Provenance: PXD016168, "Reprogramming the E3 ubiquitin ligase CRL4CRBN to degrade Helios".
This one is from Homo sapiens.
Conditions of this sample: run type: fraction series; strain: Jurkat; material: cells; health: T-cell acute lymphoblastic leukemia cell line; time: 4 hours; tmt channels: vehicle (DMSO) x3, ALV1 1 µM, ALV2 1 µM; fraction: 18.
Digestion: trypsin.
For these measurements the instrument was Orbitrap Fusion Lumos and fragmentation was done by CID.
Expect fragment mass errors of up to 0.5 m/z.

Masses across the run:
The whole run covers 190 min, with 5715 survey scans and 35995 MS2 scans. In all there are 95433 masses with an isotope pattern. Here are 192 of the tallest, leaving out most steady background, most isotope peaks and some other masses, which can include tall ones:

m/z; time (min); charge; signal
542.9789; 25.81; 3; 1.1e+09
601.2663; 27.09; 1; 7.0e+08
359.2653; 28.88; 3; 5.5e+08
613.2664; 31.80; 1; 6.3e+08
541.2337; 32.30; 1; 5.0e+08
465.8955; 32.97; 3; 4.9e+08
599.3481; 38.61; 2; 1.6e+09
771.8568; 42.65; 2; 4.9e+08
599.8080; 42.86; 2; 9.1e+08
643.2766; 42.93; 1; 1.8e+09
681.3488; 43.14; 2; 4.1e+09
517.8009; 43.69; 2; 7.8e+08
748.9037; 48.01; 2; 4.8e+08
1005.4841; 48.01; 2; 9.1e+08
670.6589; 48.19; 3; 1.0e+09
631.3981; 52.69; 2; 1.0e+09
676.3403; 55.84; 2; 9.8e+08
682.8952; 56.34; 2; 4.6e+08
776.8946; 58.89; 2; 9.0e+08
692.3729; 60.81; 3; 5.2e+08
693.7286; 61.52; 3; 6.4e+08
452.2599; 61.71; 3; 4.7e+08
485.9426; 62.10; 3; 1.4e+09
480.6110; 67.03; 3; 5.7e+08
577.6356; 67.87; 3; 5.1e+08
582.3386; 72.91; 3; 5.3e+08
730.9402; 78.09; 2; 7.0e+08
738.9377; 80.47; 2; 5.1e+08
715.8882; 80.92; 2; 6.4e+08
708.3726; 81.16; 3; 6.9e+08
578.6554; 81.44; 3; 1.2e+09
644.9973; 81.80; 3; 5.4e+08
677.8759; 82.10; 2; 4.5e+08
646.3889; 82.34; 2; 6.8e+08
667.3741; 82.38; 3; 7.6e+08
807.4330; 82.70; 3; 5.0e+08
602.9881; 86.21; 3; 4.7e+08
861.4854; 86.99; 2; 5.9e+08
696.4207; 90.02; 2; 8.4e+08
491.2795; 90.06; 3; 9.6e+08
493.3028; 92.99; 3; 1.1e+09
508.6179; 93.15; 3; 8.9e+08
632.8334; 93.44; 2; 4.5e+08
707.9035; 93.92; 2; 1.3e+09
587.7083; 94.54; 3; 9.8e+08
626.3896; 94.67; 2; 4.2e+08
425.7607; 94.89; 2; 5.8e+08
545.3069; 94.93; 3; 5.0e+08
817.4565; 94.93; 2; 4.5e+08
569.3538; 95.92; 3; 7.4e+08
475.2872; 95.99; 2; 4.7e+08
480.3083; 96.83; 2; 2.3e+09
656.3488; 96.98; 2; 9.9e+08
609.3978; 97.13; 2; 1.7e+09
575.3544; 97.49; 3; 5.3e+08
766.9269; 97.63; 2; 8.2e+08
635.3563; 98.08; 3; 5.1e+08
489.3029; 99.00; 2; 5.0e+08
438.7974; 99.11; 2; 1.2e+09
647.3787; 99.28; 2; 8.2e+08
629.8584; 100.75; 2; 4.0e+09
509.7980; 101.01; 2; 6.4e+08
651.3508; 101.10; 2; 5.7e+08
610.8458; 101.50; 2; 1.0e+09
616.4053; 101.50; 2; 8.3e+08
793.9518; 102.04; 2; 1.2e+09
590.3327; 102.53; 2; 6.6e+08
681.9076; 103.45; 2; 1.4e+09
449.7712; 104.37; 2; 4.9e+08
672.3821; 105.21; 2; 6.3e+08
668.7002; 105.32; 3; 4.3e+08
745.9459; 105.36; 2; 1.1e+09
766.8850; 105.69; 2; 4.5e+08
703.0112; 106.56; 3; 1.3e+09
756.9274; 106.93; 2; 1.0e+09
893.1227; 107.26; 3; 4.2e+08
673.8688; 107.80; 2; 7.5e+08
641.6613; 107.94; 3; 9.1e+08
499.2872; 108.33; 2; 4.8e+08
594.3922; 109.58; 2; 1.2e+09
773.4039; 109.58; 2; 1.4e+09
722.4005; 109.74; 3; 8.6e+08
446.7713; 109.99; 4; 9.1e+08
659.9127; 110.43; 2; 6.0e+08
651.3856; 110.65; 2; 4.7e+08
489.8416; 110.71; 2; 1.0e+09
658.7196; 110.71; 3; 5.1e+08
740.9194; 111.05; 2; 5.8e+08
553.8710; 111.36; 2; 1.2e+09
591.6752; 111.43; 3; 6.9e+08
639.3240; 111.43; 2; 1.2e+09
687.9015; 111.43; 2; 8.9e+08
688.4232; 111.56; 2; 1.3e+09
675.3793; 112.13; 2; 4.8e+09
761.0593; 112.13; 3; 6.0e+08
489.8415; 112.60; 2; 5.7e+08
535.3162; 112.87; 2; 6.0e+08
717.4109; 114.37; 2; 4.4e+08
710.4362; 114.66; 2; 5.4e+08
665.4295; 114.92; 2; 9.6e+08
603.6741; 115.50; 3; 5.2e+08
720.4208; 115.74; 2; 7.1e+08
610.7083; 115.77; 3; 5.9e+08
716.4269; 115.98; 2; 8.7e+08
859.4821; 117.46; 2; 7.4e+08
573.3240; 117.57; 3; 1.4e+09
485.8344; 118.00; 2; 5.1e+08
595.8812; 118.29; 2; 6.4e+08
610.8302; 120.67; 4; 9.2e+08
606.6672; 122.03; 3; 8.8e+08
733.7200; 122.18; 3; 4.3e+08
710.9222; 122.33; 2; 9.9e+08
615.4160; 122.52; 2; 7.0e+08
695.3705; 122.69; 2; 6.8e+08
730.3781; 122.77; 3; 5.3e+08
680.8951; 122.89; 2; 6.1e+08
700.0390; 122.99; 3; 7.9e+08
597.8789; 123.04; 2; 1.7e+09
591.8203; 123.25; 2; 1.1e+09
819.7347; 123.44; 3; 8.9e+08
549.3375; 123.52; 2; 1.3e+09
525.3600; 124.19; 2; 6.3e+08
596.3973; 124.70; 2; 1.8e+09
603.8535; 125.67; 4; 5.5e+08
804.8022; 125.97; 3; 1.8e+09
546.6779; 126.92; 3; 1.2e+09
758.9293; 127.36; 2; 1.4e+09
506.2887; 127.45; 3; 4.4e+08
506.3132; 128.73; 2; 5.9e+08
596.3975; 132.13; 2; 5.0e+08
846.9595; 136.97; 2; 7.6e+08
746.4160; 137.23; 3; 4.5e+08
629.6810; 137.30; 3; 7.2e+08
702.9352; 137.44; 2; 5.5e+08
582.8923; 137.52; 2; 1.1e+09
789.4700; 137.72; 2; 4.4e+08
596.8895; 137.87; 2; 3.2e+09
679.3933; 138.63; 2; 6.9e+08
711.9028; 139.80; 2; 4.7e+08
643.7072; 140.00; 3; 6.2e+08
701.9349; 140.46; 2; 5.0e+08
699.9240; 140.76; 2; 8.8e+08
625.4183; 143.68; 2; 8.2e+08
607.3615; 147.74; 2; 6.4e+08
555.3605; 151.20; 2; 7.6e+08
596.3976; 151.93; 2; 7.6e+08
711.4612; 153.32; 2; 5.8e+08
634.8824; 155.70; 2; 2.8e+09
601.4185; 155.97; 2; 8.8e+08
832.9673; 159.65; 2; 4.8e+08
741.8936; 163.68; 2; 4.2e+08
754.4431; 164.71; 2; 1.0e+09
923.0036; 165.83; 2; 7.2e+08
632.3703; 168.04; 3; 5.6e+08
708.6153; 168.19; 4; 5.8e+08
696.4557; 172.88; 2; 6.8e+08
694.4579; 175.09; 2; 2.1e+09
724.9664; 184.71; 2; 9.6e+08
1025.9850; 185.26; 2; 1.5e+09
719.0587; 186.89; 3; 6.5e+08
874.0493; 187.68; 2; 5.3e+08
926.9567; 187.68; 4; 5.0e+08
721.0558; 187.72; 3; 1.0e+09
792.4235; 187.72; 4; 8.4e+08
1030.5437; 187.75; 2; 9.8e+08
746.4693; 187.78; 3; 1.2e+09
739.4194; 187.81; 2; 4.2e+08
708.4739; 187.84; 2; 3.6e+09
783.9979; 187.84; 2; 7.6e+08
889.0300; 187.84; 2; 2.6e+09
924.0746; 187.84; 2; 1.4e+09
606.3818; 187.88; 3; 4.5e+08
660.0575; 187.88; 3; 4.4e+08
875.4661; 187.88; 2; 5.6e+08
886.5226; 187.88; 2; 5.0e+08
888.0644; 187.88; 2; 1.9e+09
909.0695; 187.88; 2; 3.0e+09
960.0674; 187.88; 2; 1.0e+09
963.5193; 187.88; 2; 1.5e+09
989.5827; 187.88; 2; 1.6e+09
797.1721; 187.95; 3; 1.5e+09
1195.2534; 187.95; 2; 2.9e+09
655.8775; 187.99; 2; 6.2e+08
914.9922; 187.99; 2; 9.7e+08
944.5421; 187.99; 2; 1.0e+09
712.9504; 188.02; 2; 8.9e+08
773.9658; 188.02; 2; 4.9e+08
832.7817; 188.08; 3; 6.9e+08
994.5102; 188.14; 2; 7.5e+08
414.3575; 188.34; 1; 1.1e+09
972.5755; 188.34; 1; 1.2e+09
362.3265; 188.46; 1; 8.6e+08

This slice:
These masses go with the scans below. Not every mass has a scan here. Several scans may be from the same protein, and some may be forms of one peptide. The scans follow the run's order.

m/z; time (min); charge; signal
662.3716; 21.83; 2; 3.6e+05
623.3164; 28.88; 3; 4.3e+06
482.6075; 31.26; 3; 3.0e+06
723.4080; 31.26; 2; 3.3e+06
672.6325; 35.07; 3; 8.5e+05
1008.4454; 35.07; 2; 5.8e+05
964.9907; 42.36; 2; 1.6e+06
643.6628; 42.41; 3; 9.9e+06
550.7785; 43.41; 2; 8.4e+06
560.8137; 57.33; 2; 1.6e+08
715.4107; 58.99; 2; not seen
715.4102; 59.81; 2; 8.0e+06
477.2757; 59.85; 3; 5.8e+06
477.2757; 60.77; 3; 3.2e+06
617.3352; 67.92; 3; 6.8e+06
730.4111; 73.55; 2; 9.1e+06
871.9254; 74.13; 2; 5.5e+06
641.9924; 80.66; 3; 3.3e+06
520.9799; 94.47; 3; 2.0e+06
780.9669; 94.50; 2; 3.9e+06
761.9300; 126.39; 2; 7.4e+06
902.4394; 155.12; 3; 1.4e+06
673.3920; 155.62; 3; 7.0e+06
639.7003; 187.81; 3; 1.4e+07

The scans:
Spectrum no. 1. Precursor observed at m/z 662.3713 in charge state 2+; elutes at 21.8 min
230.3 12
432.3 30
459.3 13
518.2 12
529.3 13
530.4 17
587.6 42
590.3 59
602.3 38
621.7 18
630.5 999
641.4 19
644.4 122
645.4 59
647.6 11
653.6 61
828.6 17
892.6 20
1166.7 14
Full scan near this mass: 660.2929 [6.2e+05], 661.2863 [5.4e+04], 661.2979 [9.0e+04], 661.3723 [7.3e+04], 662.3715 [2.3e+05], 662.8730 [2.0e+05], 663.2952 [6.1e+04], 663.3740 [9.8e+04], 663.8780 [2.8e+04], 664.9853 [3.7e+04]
Annotated peaks: 432.3 = b2+; 653.6 = precursor-H2O++
Sequence: (+229.16)-SDLQM(+15.99)QK(+229.16) 0.60; alternatively other 0.40

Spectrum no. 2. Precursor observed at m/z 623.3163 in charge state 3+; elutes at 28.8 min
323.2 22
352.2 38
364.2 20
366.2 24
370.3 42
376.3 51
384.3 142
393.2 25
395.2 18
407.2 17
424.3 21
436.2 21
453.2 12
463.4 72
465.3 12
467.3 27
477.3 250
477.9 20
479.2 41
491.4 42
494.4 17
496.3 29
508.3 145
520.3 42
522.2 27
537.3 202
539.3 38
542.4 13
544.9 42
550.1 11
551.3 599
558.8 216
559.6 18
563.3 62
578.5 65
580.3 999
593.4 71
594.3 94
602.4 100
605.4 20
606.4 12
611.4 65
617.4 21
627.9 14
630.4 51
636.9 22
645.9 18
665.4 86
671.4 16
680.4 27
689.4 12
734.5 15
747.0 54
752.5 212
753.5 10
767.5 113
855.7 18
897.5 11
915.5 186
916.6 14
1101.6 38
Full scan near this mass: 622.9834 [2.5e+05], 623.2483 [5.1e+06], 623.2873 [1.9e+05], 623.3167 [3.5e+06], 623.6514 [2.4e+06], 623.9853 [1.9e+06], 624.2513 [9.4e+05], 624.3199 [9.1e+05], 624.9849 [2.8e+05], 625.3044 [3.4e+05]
Annotated peaks: 376.3 = y1+; 491.4 = y2+; 578.5 = y3+; 665.4 = y4+; 752.5 = y5+; 915.5 = y6+; 1101.6 = y7+; 551.3 = y7++; 630.4 = b4+; 767.5 = b5+; 384.3 = b5++; 477.3 = b6++; 558.8 = b7++; 747.0 = b11++; 593.4 = b8-H2O++; 636.9 = b9-H2O++; 680.4 = b10-H2O++; 602.4 = b8++ or a4+; 753.5 = y5+ M+1; 916.6 = y6+ M+1
Sequence: (+229.16)-SQGQHWYSSSDK(+229.16) 0.99

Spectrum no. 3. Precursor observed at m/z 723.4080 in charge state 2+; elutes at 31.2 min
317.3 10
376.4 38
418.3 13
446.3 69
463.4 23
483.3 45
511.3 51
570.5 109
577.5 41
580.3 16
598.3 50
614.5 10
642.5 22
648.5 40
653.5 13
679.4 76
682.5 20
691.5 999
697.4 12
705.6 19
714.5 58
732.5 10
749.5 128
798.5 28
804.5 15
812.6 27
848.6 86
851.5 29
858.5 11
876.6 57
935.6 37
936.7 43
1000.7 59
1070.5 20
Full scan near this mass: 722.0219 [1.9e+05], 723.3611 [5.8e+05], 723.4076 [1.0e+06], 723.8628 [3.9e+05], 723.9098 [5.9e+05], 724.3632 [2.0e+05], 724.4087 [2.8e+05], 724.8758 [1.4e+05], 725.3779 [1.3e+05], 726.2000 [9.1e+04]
Annotated peaks: 376.4 = y1+; 570.5 = y3+; 1000.7 = y7+; 317.3 = b1+; 446.3 = b2+; 642.5 = b4+; 876.6 = b6+; 1070.5 = b8+; 858.5 = b6-H2O+; 418.3 = a2+; 848.6 = a6+; 714.5 = precursor-H2O++
Sequence: (+229.16)-SEPVSM(+15.99)PPK(+229.16) 0.99

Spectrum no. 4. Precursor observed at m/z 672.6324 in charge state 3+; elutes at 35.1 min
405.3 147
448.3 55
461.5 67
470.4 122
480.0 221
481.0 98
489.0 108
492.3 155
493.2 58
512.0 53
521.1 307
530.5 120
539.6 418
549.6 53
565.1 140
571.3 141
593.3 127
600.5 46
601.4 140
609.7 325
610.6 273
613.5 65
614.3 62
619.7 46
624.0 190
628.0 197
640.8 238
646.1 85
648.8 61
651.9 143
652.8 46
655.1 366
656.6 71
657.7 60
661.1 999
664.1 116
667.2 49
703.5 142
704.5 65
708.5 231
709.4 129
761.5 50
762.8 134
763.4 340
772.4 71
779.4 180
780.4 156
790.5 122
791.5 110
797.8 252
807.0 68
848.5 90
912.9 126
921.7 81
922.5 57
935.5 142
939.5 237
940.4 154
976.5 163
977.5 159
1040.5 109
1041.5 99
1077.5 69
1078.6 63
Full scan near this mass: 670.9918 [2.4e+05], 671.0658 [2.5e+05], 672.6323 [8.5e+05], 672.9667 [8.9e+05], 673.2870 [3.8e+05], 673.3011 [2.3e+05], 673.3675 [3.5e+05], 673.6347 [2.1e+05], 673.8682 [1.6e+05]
Annotated peaks: 405.3 = y3+; 492.3 = y4+; 593.3 = y5+; 708.5 = y6+; 779.4 = y7+; 939.5 = y8+; 470.4 = y8++; 1040.5 = y9+; 521.1 = y9++; 790.5 = b6+; 976.5 = b7+; 1077.5 = b8+; 539.6 = b8++; 655.1 = b10++; 921.7 = b15++; 761.5 = y7-H2O+; 772.4 = b6-H2O+; 530.5 = b8-H2O++; 703.5 = b11-H2O++ or b5+; 493.2 = y4+ M+1; 709.4 = y6+ M+1; 940.4 = y8+ M+1
Sequence: (+229.16)-SPSSDSWTC(+57.02)ADTSTER 0.99

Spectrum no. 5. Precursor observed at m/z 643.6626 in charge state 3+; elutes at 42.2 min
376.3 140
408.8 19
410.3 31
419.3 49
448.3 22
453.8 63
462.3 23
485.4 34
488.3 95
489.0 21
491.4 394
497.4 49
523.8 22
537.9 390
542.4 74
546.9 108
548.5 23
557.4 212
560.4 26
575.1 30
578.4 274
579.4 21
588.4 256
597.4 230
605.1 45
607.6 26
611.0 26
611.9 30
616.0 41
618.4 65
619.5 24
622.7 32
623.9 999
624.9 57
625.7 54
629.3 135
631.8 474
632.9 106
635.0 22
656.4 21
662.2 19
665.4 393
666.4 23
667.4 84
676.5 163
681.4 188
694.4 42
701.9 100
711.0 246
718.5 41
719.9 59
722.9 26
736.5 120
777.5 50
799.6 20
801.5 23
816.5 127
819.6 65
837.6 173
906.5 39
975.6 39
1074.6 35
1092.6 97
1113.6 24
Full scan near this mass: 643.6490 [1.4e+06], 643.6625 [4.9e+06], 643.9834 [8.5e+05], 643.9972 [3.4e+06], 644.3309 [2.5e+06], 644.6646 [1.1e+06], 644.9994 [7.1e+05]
Annotated peaks: 376.3 = y1+; 491.4 = y2+; 578.4 = y3+; 665.4 = y4+; 736.5 = y5+; 837.6 = y6+; 419.3 = y6++; 681.4 = b4+; 906.5 = b6+; 497.4 = b7++; 1092.6 = b8+; 546.9 = b8++; 597.4 = b9++; 676.5 = b11++; 719.9 = b12++; 777.5 = b13++; 560.4 = y3-H2O+; 718.5 = y5-H2O+; 819.6 = y6-H2O+; 448.3 = b7-H3PO4++; 488.3 = b7-H2O++; 1074.6 = b8-H2O+; 537.9 = b8-H2O++; 548.5 = b9-H3PO4++; 588.4 = b9-H2O++; 623.9 = b10-H2O++; 667.4 = b11-H2O++; 711.0 = b12-H2O++; 579.4 = y3+ M+1; 666.4 = y4+ M+1
Sequence: (+229.16)-VS(+79.97)GQPQSVTASSDK(+229.16) 0.95

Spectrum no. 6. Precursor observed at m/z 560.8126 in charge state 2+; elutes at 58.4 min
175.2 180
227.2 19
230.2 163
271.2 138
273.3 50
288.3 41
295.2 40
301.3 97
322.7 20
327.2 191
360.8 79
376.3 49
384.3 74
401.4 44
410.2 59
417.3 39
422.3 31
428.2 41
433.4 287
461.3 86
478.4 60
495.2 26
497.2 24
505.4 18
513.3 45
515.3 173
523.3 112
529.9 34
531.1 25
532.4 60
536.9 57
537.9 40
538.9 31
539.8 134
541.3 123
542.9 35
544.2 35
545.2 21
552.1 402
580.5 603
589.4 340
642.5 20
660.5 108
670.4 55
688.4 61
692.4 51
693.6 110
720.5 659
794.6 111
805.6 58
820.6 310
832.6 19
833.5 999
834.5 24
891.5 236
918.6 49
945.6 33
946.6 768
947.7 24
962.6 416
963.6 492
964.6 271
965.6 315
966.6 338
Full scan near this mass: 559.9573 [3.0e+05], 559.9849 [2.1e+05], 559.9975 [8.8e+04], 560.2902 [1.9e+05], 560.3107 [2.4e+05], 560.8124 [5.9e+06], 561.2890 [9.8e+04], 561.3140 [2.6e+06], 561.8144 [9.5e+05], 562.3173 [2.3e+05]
Annotated peaks: 175.2 = y1+; 288.3 = y2+; 401.4 = y3+; 532.4 = y4+; 660.5 = y5+; 820.6 = y6+; 301.3 = b1+; 461.3 = b2+; 589.4 = b3+; 720.5 = b4+; 833.5 = b5+; 946.6 = b6+; 271.2 = y2-NH3+; 384.3 = y3-NH3+; 515.3 = y4-NH3+; 642.5 = y5-H2O+; 273.3 = a1+; 433.4 = a2+; 692.4 = a4+; 805.6 = a5+; 918.6 = a6+; 552.1 = precursor-H2O++; 834.5 = b5+ M+1; 947.7 = b6+ M+1
Sequence: (+229.16)-AC(+57.02)QMLLR 0.99

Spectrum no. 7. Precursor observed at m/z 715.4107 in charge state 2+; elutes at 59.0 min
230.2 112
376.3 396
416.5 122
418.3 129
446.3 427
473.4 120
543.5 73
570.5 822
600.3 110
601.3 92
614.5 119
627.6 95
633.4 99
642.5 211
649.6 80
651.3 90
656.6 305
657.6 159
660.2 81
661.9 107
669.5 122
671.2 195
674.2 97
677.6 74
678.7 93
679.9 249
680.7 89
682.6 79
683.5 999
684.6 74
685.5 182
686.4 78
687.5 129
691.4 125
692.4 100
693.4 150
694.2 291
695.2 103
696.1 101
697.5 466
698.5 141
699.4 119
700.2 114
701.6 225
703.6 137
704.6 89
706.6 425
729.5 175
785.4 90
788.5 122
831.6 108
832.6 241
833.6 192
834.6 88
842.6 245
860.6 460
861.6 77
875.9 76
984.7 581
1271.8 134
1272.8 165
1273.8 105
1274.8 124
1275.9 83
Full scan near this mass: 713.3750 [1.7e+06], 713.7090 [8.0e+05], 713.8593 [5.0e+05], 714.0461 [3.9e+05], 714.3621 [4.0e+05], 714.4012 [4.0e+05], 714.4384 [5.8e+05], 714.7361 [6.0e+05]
Against scan 3, this peptide measures about 15.99 Da lighter. Recurring here: that scan's b2+, b4+, y1+ and y3+. Moved by the same mass: that scan's b6+ to 860.6, y7+ to 984.7.
Annotated peaks: 376.3 = y1+; 473.4 = y2+; 570.5 = y3+; 701.6 = y4+; 788.5 = y5+; 984.7 = y7+; 446.3 = b2+; 543.5 = b3+; 642.5 = b4+; 729.5 = b5+; 860.6 = b6+; 842.6 = b6-H2O+; 418.3 = a2+; 614.5 = a4+; 832.6 = a6+; 706.6 = precursor-H2O++; 861.6 = b6+ M+1
Sequence: (+229.16)-SEPVSMPPK(+229.16) 0.99

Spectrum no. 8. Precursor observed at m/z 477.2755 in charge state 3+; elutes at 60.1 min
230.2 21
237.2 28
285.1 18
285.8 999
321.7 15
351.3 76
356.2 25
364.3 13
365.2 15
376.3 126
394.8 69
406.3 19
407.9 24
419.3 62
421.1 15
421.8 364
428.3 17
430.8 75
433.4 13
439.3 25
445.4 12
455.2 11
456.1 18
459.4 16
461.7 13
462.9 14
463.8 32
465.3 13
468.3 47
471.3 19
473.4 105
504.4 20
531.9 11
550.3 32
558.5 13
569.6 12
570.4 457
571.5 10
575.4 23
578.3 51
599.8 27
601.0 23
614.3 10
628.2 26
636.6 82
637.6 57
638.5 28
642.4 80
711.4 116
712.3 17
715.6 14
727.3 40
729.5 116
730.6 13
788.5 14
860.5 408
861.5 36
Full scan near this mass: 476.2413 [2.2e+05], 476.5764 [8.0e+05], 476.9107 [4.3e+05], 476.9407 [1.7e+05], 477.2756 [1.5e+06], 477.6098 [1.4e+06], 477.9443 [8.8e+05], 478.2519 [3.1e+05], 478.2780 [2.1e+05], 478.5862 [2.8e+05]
The same neutral mass as scan 7, in a different charge state. Recurring here: scan 7's b4+, b5+, b6+, y1+, y2+ and y3+.
Annotated peaks: 376.3 = y1+; 473.4 = y2+; 570.4 = y3+; 285.8 = y3++; 351.3 = y4++; 394.8 = y5++; 642.4 = b4+; 729.5 = b5+; 860.5 = b6+; 430.8 = b6++; 711.4 = b5-H2O+; 356.2 = b5-H2O++; 421.8 = b6-H2O++; 571.5 = y3+ M+1; 712.3 = b5-H2O+ M+1; 730.6 = b5+ M+1; 861.5 = b6+ M+1
Sequence: (+229.16)-SEPVSMPPK(+229.16) 0.99

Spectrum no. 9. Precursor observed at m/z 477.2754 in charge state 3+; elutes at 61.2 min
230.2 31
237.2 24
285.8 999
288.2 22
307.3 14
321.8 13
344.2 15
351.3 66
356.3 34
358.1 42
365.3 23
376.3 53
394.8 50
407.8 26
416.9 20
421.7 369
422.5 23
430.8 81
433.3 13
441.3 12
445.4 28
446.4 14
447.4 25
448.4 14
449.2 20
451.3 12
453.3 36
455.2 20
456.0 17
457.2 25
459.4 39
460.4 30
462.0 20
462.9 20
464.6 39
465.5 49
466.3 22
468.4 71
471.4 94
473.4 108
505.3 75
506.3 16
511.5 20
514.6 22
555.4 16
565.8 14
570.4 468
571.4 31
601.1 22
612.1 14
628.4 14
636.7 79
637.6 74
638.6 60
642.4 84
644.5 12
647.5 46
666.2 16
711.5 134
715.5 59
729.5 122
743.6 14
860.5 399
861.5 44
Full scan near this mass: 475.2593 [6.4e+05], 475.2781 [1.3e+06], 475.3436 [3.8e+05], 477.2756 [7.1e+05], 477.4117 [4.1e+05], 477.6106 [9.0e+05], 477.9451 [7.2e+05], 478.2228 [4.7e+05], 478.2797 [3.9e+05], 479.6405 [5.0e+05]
The same precursor as scan 8. Recurring here: scan 8's b6+, b6++, y1+, y2+, y3+, y3++, y4++ and y5++.
Annotated peaks: 376.3 = y1+; 473.4 = y2+; 237.2 = y2++; 570.4 = y3+; 285.8 = y3++; 351.3 = y4++; 394.8 = y5++; 642.4 = b4+; 729.5 = b5+; 365.3 = b5++; 860.5 = b6+; 430.8 = b6++; 711.5 = b5-H2O+; 421.7 = b6-H2O++; 471.4 = precursor-H2O+++; 571.4 = y3+ M+1; 861.5 = b6+ M+1
Sequence: (+229.16)-SEPVSMPPK(+229.16) 0.99

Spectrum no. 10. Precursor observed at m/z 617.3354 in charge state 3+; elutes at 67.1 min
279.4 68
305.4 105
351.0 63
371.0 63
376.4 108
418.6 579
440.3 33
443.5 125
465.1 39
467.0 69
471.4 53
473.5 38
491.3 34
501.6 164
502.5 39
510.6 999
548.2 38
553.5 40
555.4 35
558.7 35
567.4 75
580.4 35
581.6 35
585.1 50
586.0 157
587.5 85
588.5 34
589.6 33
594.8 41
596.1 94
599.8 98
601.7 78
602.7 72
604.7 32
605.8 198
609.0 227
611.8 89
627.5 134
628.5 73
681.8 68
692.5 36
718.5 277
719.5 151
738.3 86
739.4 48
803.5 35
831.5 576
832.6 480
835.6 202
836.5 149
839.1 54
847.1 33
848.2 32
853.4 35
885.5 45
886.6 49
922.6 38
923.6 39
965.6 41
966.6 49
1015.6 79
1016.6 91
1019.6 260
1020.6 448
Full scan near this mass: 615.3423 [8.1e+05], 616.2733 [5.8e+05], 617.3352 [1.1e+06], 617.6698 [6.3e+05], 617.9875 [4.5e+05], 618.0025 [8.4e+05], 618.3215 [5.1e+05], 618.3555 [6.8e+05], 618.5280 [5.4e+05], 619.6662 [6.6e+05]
Annotated peaks: 440.3 = y3+; 553.5 = y4+; 835.6 = y7+; 418.6 = y7++; 922.6 = y8+; 1019.6 = y9+; 510.6 = y9++; 471.4 = b2+; 718.5 = b4+; 831.5 = b5+; 1015.6 = b7+; 501.6 = y9-H2O++; 803.5 = a5+; 611.8 = precursor-H2O+++; 719.5 = b4+ M+1
Sequence: (+229.16)-IQSC(+57.02)IPSPGQLQHR 0.99

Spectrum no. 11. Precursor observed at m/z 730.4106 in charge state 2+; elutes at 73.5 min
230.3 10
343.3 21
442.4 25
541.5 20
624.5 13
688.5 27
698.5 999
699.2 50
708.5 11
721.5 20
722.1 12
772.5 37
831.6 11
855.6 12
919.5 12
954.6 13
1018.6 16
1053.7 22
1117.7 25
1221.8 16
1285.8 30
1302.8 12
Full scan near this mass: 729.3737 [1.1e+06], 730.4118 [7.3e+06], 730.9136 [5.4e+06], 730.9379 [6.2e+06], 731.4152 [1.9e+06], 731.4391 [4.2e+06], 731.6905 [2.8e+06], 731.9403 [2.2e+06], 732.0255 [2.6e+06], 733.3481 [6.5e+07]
Annotated peaks: 772.5 = y8+; 1117.7 = y11+; 343.3 = b1+; 442.4 = b2+; 541.5 = b3+; 688.5 = b4+; 1285.8 = b11+
Sequence: (+229.16)-IVVM(+15.99)PGGGITDR 0.90

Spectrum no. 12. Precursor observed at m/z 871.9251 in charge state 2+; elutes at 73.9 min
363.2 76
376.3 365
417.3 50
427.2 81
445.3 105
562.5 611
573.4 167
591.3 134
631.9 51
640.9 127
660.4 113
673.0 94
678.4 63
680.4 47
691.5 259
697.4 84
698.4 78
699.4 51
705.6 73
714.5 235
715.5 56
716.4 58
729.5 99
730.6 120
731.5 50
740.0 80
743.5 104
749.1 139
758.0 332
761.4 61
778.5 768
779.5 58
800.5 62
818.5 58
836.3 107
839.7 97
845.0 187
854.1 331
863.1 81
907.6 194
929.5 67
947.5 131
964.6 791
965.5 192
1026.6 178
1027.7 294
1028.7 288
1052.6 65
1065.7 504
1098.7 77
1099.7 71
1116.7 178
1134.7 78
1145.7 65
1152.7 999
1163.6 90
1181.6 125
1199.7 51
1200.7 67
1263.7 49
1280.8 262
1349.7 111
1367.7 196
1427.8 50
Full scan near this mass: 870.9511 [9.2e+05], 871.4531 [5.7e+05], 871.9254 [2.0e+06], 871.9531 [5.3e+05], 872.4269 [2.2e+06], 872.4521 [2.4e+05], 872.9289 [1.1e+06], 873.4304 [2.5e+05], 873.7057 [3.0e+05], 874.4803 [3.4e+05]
Annotated peaks: 376.3 = y1+; 562.5 = y2+; 691.5 = y3+; 778.5 = y4+; 907.6 = y5+; 964.6 = y6+; 1065.7 = y7+; 1152.7 = y8+; 1280.8 = y9+; 640.9 = y9++; 1427.8 = y10+; 714.5 = y10++; 758.0 = y11++; 591.3 = b5+; 678.4 = b6+; 779.5 = b7+; 1052.6 = b10+; 1181.6 = b11+; 1367.7 = b12+; 1134.7 = y8-H2O+; 1263.7 = y9-NH3+; 631.9 = y9-H2O++; 705.6 = y10-H2O++; 749.1 = y11-H2O++; 445.3 = b4-H2O+; 573.4 = b5-H2O+; 660.4 = b6-H2O+; 818.5 = b8-H2O+; 1163.6 = b11-H2O+; 1349.7 = b12-H2O+; 947.5 = b9-H2O+ or y6-NH3+; 863.1 = precursor-H2O++
Sequence: EVSFQSTGESEWK(+229.16) 0.99

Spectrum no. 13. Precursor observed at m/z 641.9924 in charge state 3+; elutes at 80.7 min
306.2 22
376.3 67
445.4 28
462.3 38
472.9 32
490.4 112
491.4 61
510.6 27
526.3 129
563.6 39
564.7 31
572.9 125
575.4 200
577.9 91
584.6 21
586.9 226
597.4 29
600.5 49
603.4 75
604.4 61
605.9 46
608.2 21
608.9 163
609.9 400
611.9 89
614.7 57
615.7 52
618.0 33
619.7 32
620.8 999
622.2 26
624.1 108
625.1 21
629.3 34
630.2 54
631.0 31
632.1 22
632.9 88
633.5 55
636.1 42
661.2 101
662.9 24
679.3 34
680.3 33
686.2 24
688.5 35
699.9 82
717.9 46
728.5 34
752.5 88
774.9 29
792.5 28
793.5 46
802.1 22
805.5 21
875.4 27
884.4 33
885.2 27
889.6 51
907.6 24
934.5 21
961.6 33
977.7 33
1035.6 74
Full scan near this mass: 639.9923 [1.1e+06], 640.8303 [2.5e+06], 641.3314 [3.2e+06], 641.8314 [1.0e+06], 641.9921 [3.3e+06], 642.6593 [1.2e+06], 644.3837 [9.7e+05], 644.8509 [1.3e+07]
Annotated peaks: 526.3 = y4+; 752.5 = y6+; 889.6 = y7+; 445.4 = y7++; 662.9 = y11++; 600.5 = b3+; 934.5 = b6+; 1035.6 = b7+; 586.9 = b8++; 699.9 = b10++; 728.5 = b11++; 577.9 = b8-H2O++
Sequence: (+229.16)-LQESSC(+57.02)THLLGFM(+15.99)R 0.99

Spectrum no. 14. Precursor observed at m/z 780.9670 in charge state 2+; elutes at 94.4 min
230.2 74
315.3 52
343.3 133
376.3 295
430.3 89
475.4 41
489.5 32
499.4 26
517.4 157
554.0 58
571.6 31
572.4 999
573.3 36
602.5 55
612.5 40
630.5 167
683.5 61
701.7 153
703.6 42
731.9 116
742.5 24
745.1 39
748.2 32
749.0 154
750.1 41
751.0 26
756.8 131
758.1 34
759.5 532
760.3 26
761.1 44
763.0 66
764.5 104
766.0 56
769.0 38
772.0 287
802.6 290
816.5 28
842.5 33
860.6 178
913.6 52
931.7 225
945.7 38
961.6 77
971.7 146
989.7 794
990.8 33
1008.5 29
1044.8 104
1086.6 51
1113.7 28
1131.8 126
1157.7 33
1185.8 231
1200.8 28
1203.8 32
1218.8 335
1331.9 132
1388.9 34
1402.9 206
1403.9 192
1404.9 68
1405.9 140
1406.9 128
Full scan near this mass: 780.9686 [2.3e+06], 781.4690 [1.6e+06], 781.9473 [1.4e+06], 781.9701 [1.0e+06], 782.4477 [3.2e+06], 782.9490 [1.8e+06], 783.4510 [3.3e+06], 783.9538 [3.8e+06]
Annotated peaks: 376.3 = y1+; 475.4 = y2+; 572.4 = y3+; 701.7 = y4+; 802.6 = y5+; 931.7 = y6+; 1044.8 = y7+; 1131.8 = y8+; 1218.8 = y9+; 343.3 = b1+; 430.3 = b2+; 517.4 = b3+; 630.5 = b4+; 759.5 = b5+; 860.6 = b6+; 989.7 = b7+; 1086.6 = b8+; 1185.8 = b9+; 683.5 = y4-H2O+; 913.6 = y6-H2O+; 1113.7 = y8-H2O+; 1200.8 = y9-H2O+; 499.4 = b3-H2O+; 612.5 = b4-H2O+; 742.5 = b5-NH3+; 842.5 = b6-H2O+; 971.7 = b7-H2O+; 489.5 = a3+; 602.5 = a4+; 961.6 = a7+; 1157.7 = a9+; 772.0 = precursor-H2O++; 573.3 = y3+ M+1; 760.3 = b5+ M+1; 990.8 = b7+ M+1
Sequence: (+229.16)-LSSLETEPVK(+229.16) 0.99

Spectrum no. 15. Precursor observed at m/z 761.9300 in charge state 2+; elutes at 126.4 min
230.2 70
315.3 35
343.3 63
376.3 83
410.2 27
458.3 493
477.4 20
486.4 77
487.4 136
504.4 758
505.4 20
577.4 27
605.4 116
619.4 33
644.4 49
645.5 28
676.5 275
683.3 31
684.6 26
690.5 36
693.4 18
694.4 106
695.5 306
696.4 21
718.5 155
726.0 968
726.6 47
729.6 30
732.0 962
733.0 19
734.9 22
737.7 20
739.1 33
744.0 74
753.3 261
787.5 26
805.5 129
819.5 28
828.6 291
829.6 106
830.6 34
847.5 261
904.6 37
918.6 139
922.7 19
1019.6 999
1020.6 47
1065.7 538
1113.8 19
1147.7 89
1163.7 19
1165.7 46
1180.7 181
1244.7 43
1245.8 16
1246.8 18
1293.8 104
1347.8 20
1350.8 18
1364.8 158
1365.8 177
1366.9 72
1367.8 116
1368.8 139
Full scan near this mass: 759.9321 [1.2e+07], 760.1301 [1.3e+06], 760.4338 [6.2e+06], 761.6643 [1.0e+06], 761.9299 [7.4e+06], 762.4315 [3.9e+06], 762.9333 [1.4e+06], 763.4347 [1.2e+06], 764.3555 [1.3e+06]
Annotated peaks: 376.3 = y1+; 504.4 = y2+; 619.4 = y3+; 676.5 = y4+; 805.5 = y5+; 918.6 = y6+; 1065.7 = y7+; 1180.7 = y8+; 343.3 = b1+; 458.3 = b2+; 605.4 = b3+; 718.5 = b4+; 847.5 = b5+; 904.6 = b6+; 1019.6 = b7+; 1147.7 = b8+; 486.4 = y2-H2O+; 487.4 = y2-NH3+; 787.5 = y5-H2O+; 1163.7 = y8-NH3+; 315.3 = a1+; 577.4 = a3+; 690.5 = a4+; 819.5 = a5+; 753.3 = precursor-H2O++; 505.4 = y2+ M+1; 1020.6 = b7+ M+1
Sequence: (+229.16)-LDFLEGDQK(+229.16) 0.99

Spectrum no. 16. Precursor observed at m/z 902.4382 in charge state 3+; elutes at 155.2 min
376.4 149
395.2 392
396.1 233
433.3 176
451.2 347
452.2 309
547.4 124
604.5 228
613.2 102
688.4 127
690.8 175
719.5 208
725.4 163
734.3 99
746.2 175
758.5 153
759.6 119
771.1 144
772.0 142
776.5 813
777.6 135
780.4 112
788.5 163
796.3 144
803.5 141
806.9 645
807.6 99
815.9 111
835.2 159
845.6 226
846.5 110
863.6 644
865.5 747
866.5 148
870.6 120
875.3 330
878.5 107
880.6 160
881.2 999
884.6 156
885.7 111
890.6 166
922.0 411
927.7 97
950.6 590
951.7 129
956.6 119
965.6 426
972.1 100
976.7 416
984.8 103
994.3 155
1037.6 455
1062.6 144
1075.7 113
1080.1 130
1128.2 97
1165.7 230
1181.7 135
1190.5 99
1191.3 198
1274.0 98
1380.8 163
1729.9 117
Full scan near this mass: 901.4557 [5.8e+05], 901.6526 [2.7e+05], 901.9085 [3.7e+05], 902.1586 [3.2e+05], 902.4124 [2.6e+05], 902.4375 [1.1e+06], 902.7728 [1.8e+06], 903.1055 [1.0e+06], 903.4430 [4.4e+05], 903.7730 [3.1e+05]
Annotated peaks: 376.4 = y1+; 547.4 = y3+; 604.5 = y4+; 719.5 = y5+; 776.5 = y6+; 863.6 = y7+; 976.7 = y8+; 1075.7 = y9+; 835.2 = y14++; 878.5 = y15++; 688.4 = b4+; 803.5 = b5+; 950.6 = b6+; 1037.6 = b7+; 1380.8 = b10+; 690.8 = b10++; 734.3 = b11++; 815.9 = b12++; 1729.9 = b13+; 865.5 = b13++; 922.0 = b14++; 965.6 = b15++; 994.3 = b16++; 1080.1 = b18++; 1165.7 = b20++; 725.4 = b11-H2O++; 806.9 = b12-H2O++; 956.6 = b15-H2O++; 1128.2 = b19-H2O++; 433.3 = y2+ or a2+; 777.6 = y6+ M+1; 951.7 = b6+ M+1
Sequence: (+229.16)-AC(+57.02)QVDFSPDMSYVISGDGNGK(+229.16) 0.99

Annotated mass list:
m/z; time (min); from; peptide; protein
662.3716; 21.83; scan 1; (+229.16)-SDLQM(+15.99)QK(+229.16) (uncertain); EBNA1BP2, if the peptide is right
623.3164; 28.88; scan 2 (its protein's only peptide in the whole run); (+229.16)-SQGQHWYSSSDK(+229.16); CASP10 (rests on one peptide)
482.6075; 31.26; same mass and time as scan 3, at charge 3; (+229.16)-SEPVSM(+15.99)PPK(+229.16); VAV1
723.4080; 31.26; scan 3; (+229.16)-SEPVSM(+15.99)PPK(+229.16); VAV1
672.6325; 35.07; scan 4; (+229.16)-SPSSDSWTC(+57.02)ADTSTER; ARFGAP1
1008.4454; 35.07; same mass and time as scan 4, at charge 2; (+229.16)-SPSSDSWTC(+57.02)ADTSTER; ARFGAP1
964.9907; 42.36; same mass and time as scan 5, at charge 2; (+229.16)-VS(+79.97)GQPQSVTASSDK(+229.16); ARFGAP1
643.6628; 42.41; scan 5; (+229.16)-VS(+79.97)GQPQSVTASSDK(+229.16); ARFGAP1
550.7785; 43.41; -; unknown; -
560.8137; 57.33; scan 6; (+229.16)-AC(+57.02)QMLLR; VAV1
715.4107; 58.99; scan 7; (+229.16)-SEPVSMPPK(+229.16); VAV1
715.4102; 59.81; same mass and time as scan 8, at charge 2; (+229.16)-SEPVSMPPK(+229.16); VAV1
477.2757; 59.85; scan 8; (+229.16)-SEPVSMPPK(+229.16); VAV1
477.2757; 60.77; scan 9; (+229.16)-SEPVSMPPK(+229.16); VAV1
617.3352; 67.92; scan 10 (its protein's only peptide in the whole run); (+229.16)-IQSC(+57.02)IPSPGQLQHR; SLAIN1 (rests on one peptide)
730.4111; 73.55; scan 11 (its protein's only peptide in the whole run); (+229.16)-IVVM(+15.99)PGGGITDR; CUTC (rests on one peptide)
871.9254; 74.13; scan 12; EVSFQSTGESEWK(+229.16); C1QBP
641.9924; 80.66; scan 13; (+229.16)-LQESSC(+57.02)THLLGFM(+15.99)R; RINT1
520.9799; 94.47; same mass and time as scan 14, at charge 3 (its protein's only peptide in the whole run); (+229.16)-LSSLETEPVK(+229.16); CCDC18 (rests on one peptide)
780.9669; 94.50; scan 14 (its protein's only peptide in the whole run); (+229.16)-LSSLETEPVK(+229.16); CCDC18 (rests on one peptide)
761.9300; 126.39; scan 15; (+229.16)-LDFLEGDQK(+229.16); EBNA1BP2
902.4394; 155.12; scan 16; (+229.16)-AC(+57.02)QVDFSPDMSYVISGDGNGK(+229.16); CDC40
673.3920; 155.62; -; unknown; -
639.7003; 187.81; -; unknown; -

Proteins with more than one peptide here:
- Scans 3, 6, 7, 8 and 9: 2 peptides of Proto-oncogene vav (VAV1, P15498). These scans cover residues 180-188 and 531-537 of its 845 residues.
- Scans 4 and 5: 2 peptides of ADP-ribosylation factor GTPase-activating protein 1 (ARFGAP1, Q8N6T3). These scans cover residues 149-162 and 343-358 of its 406 residues.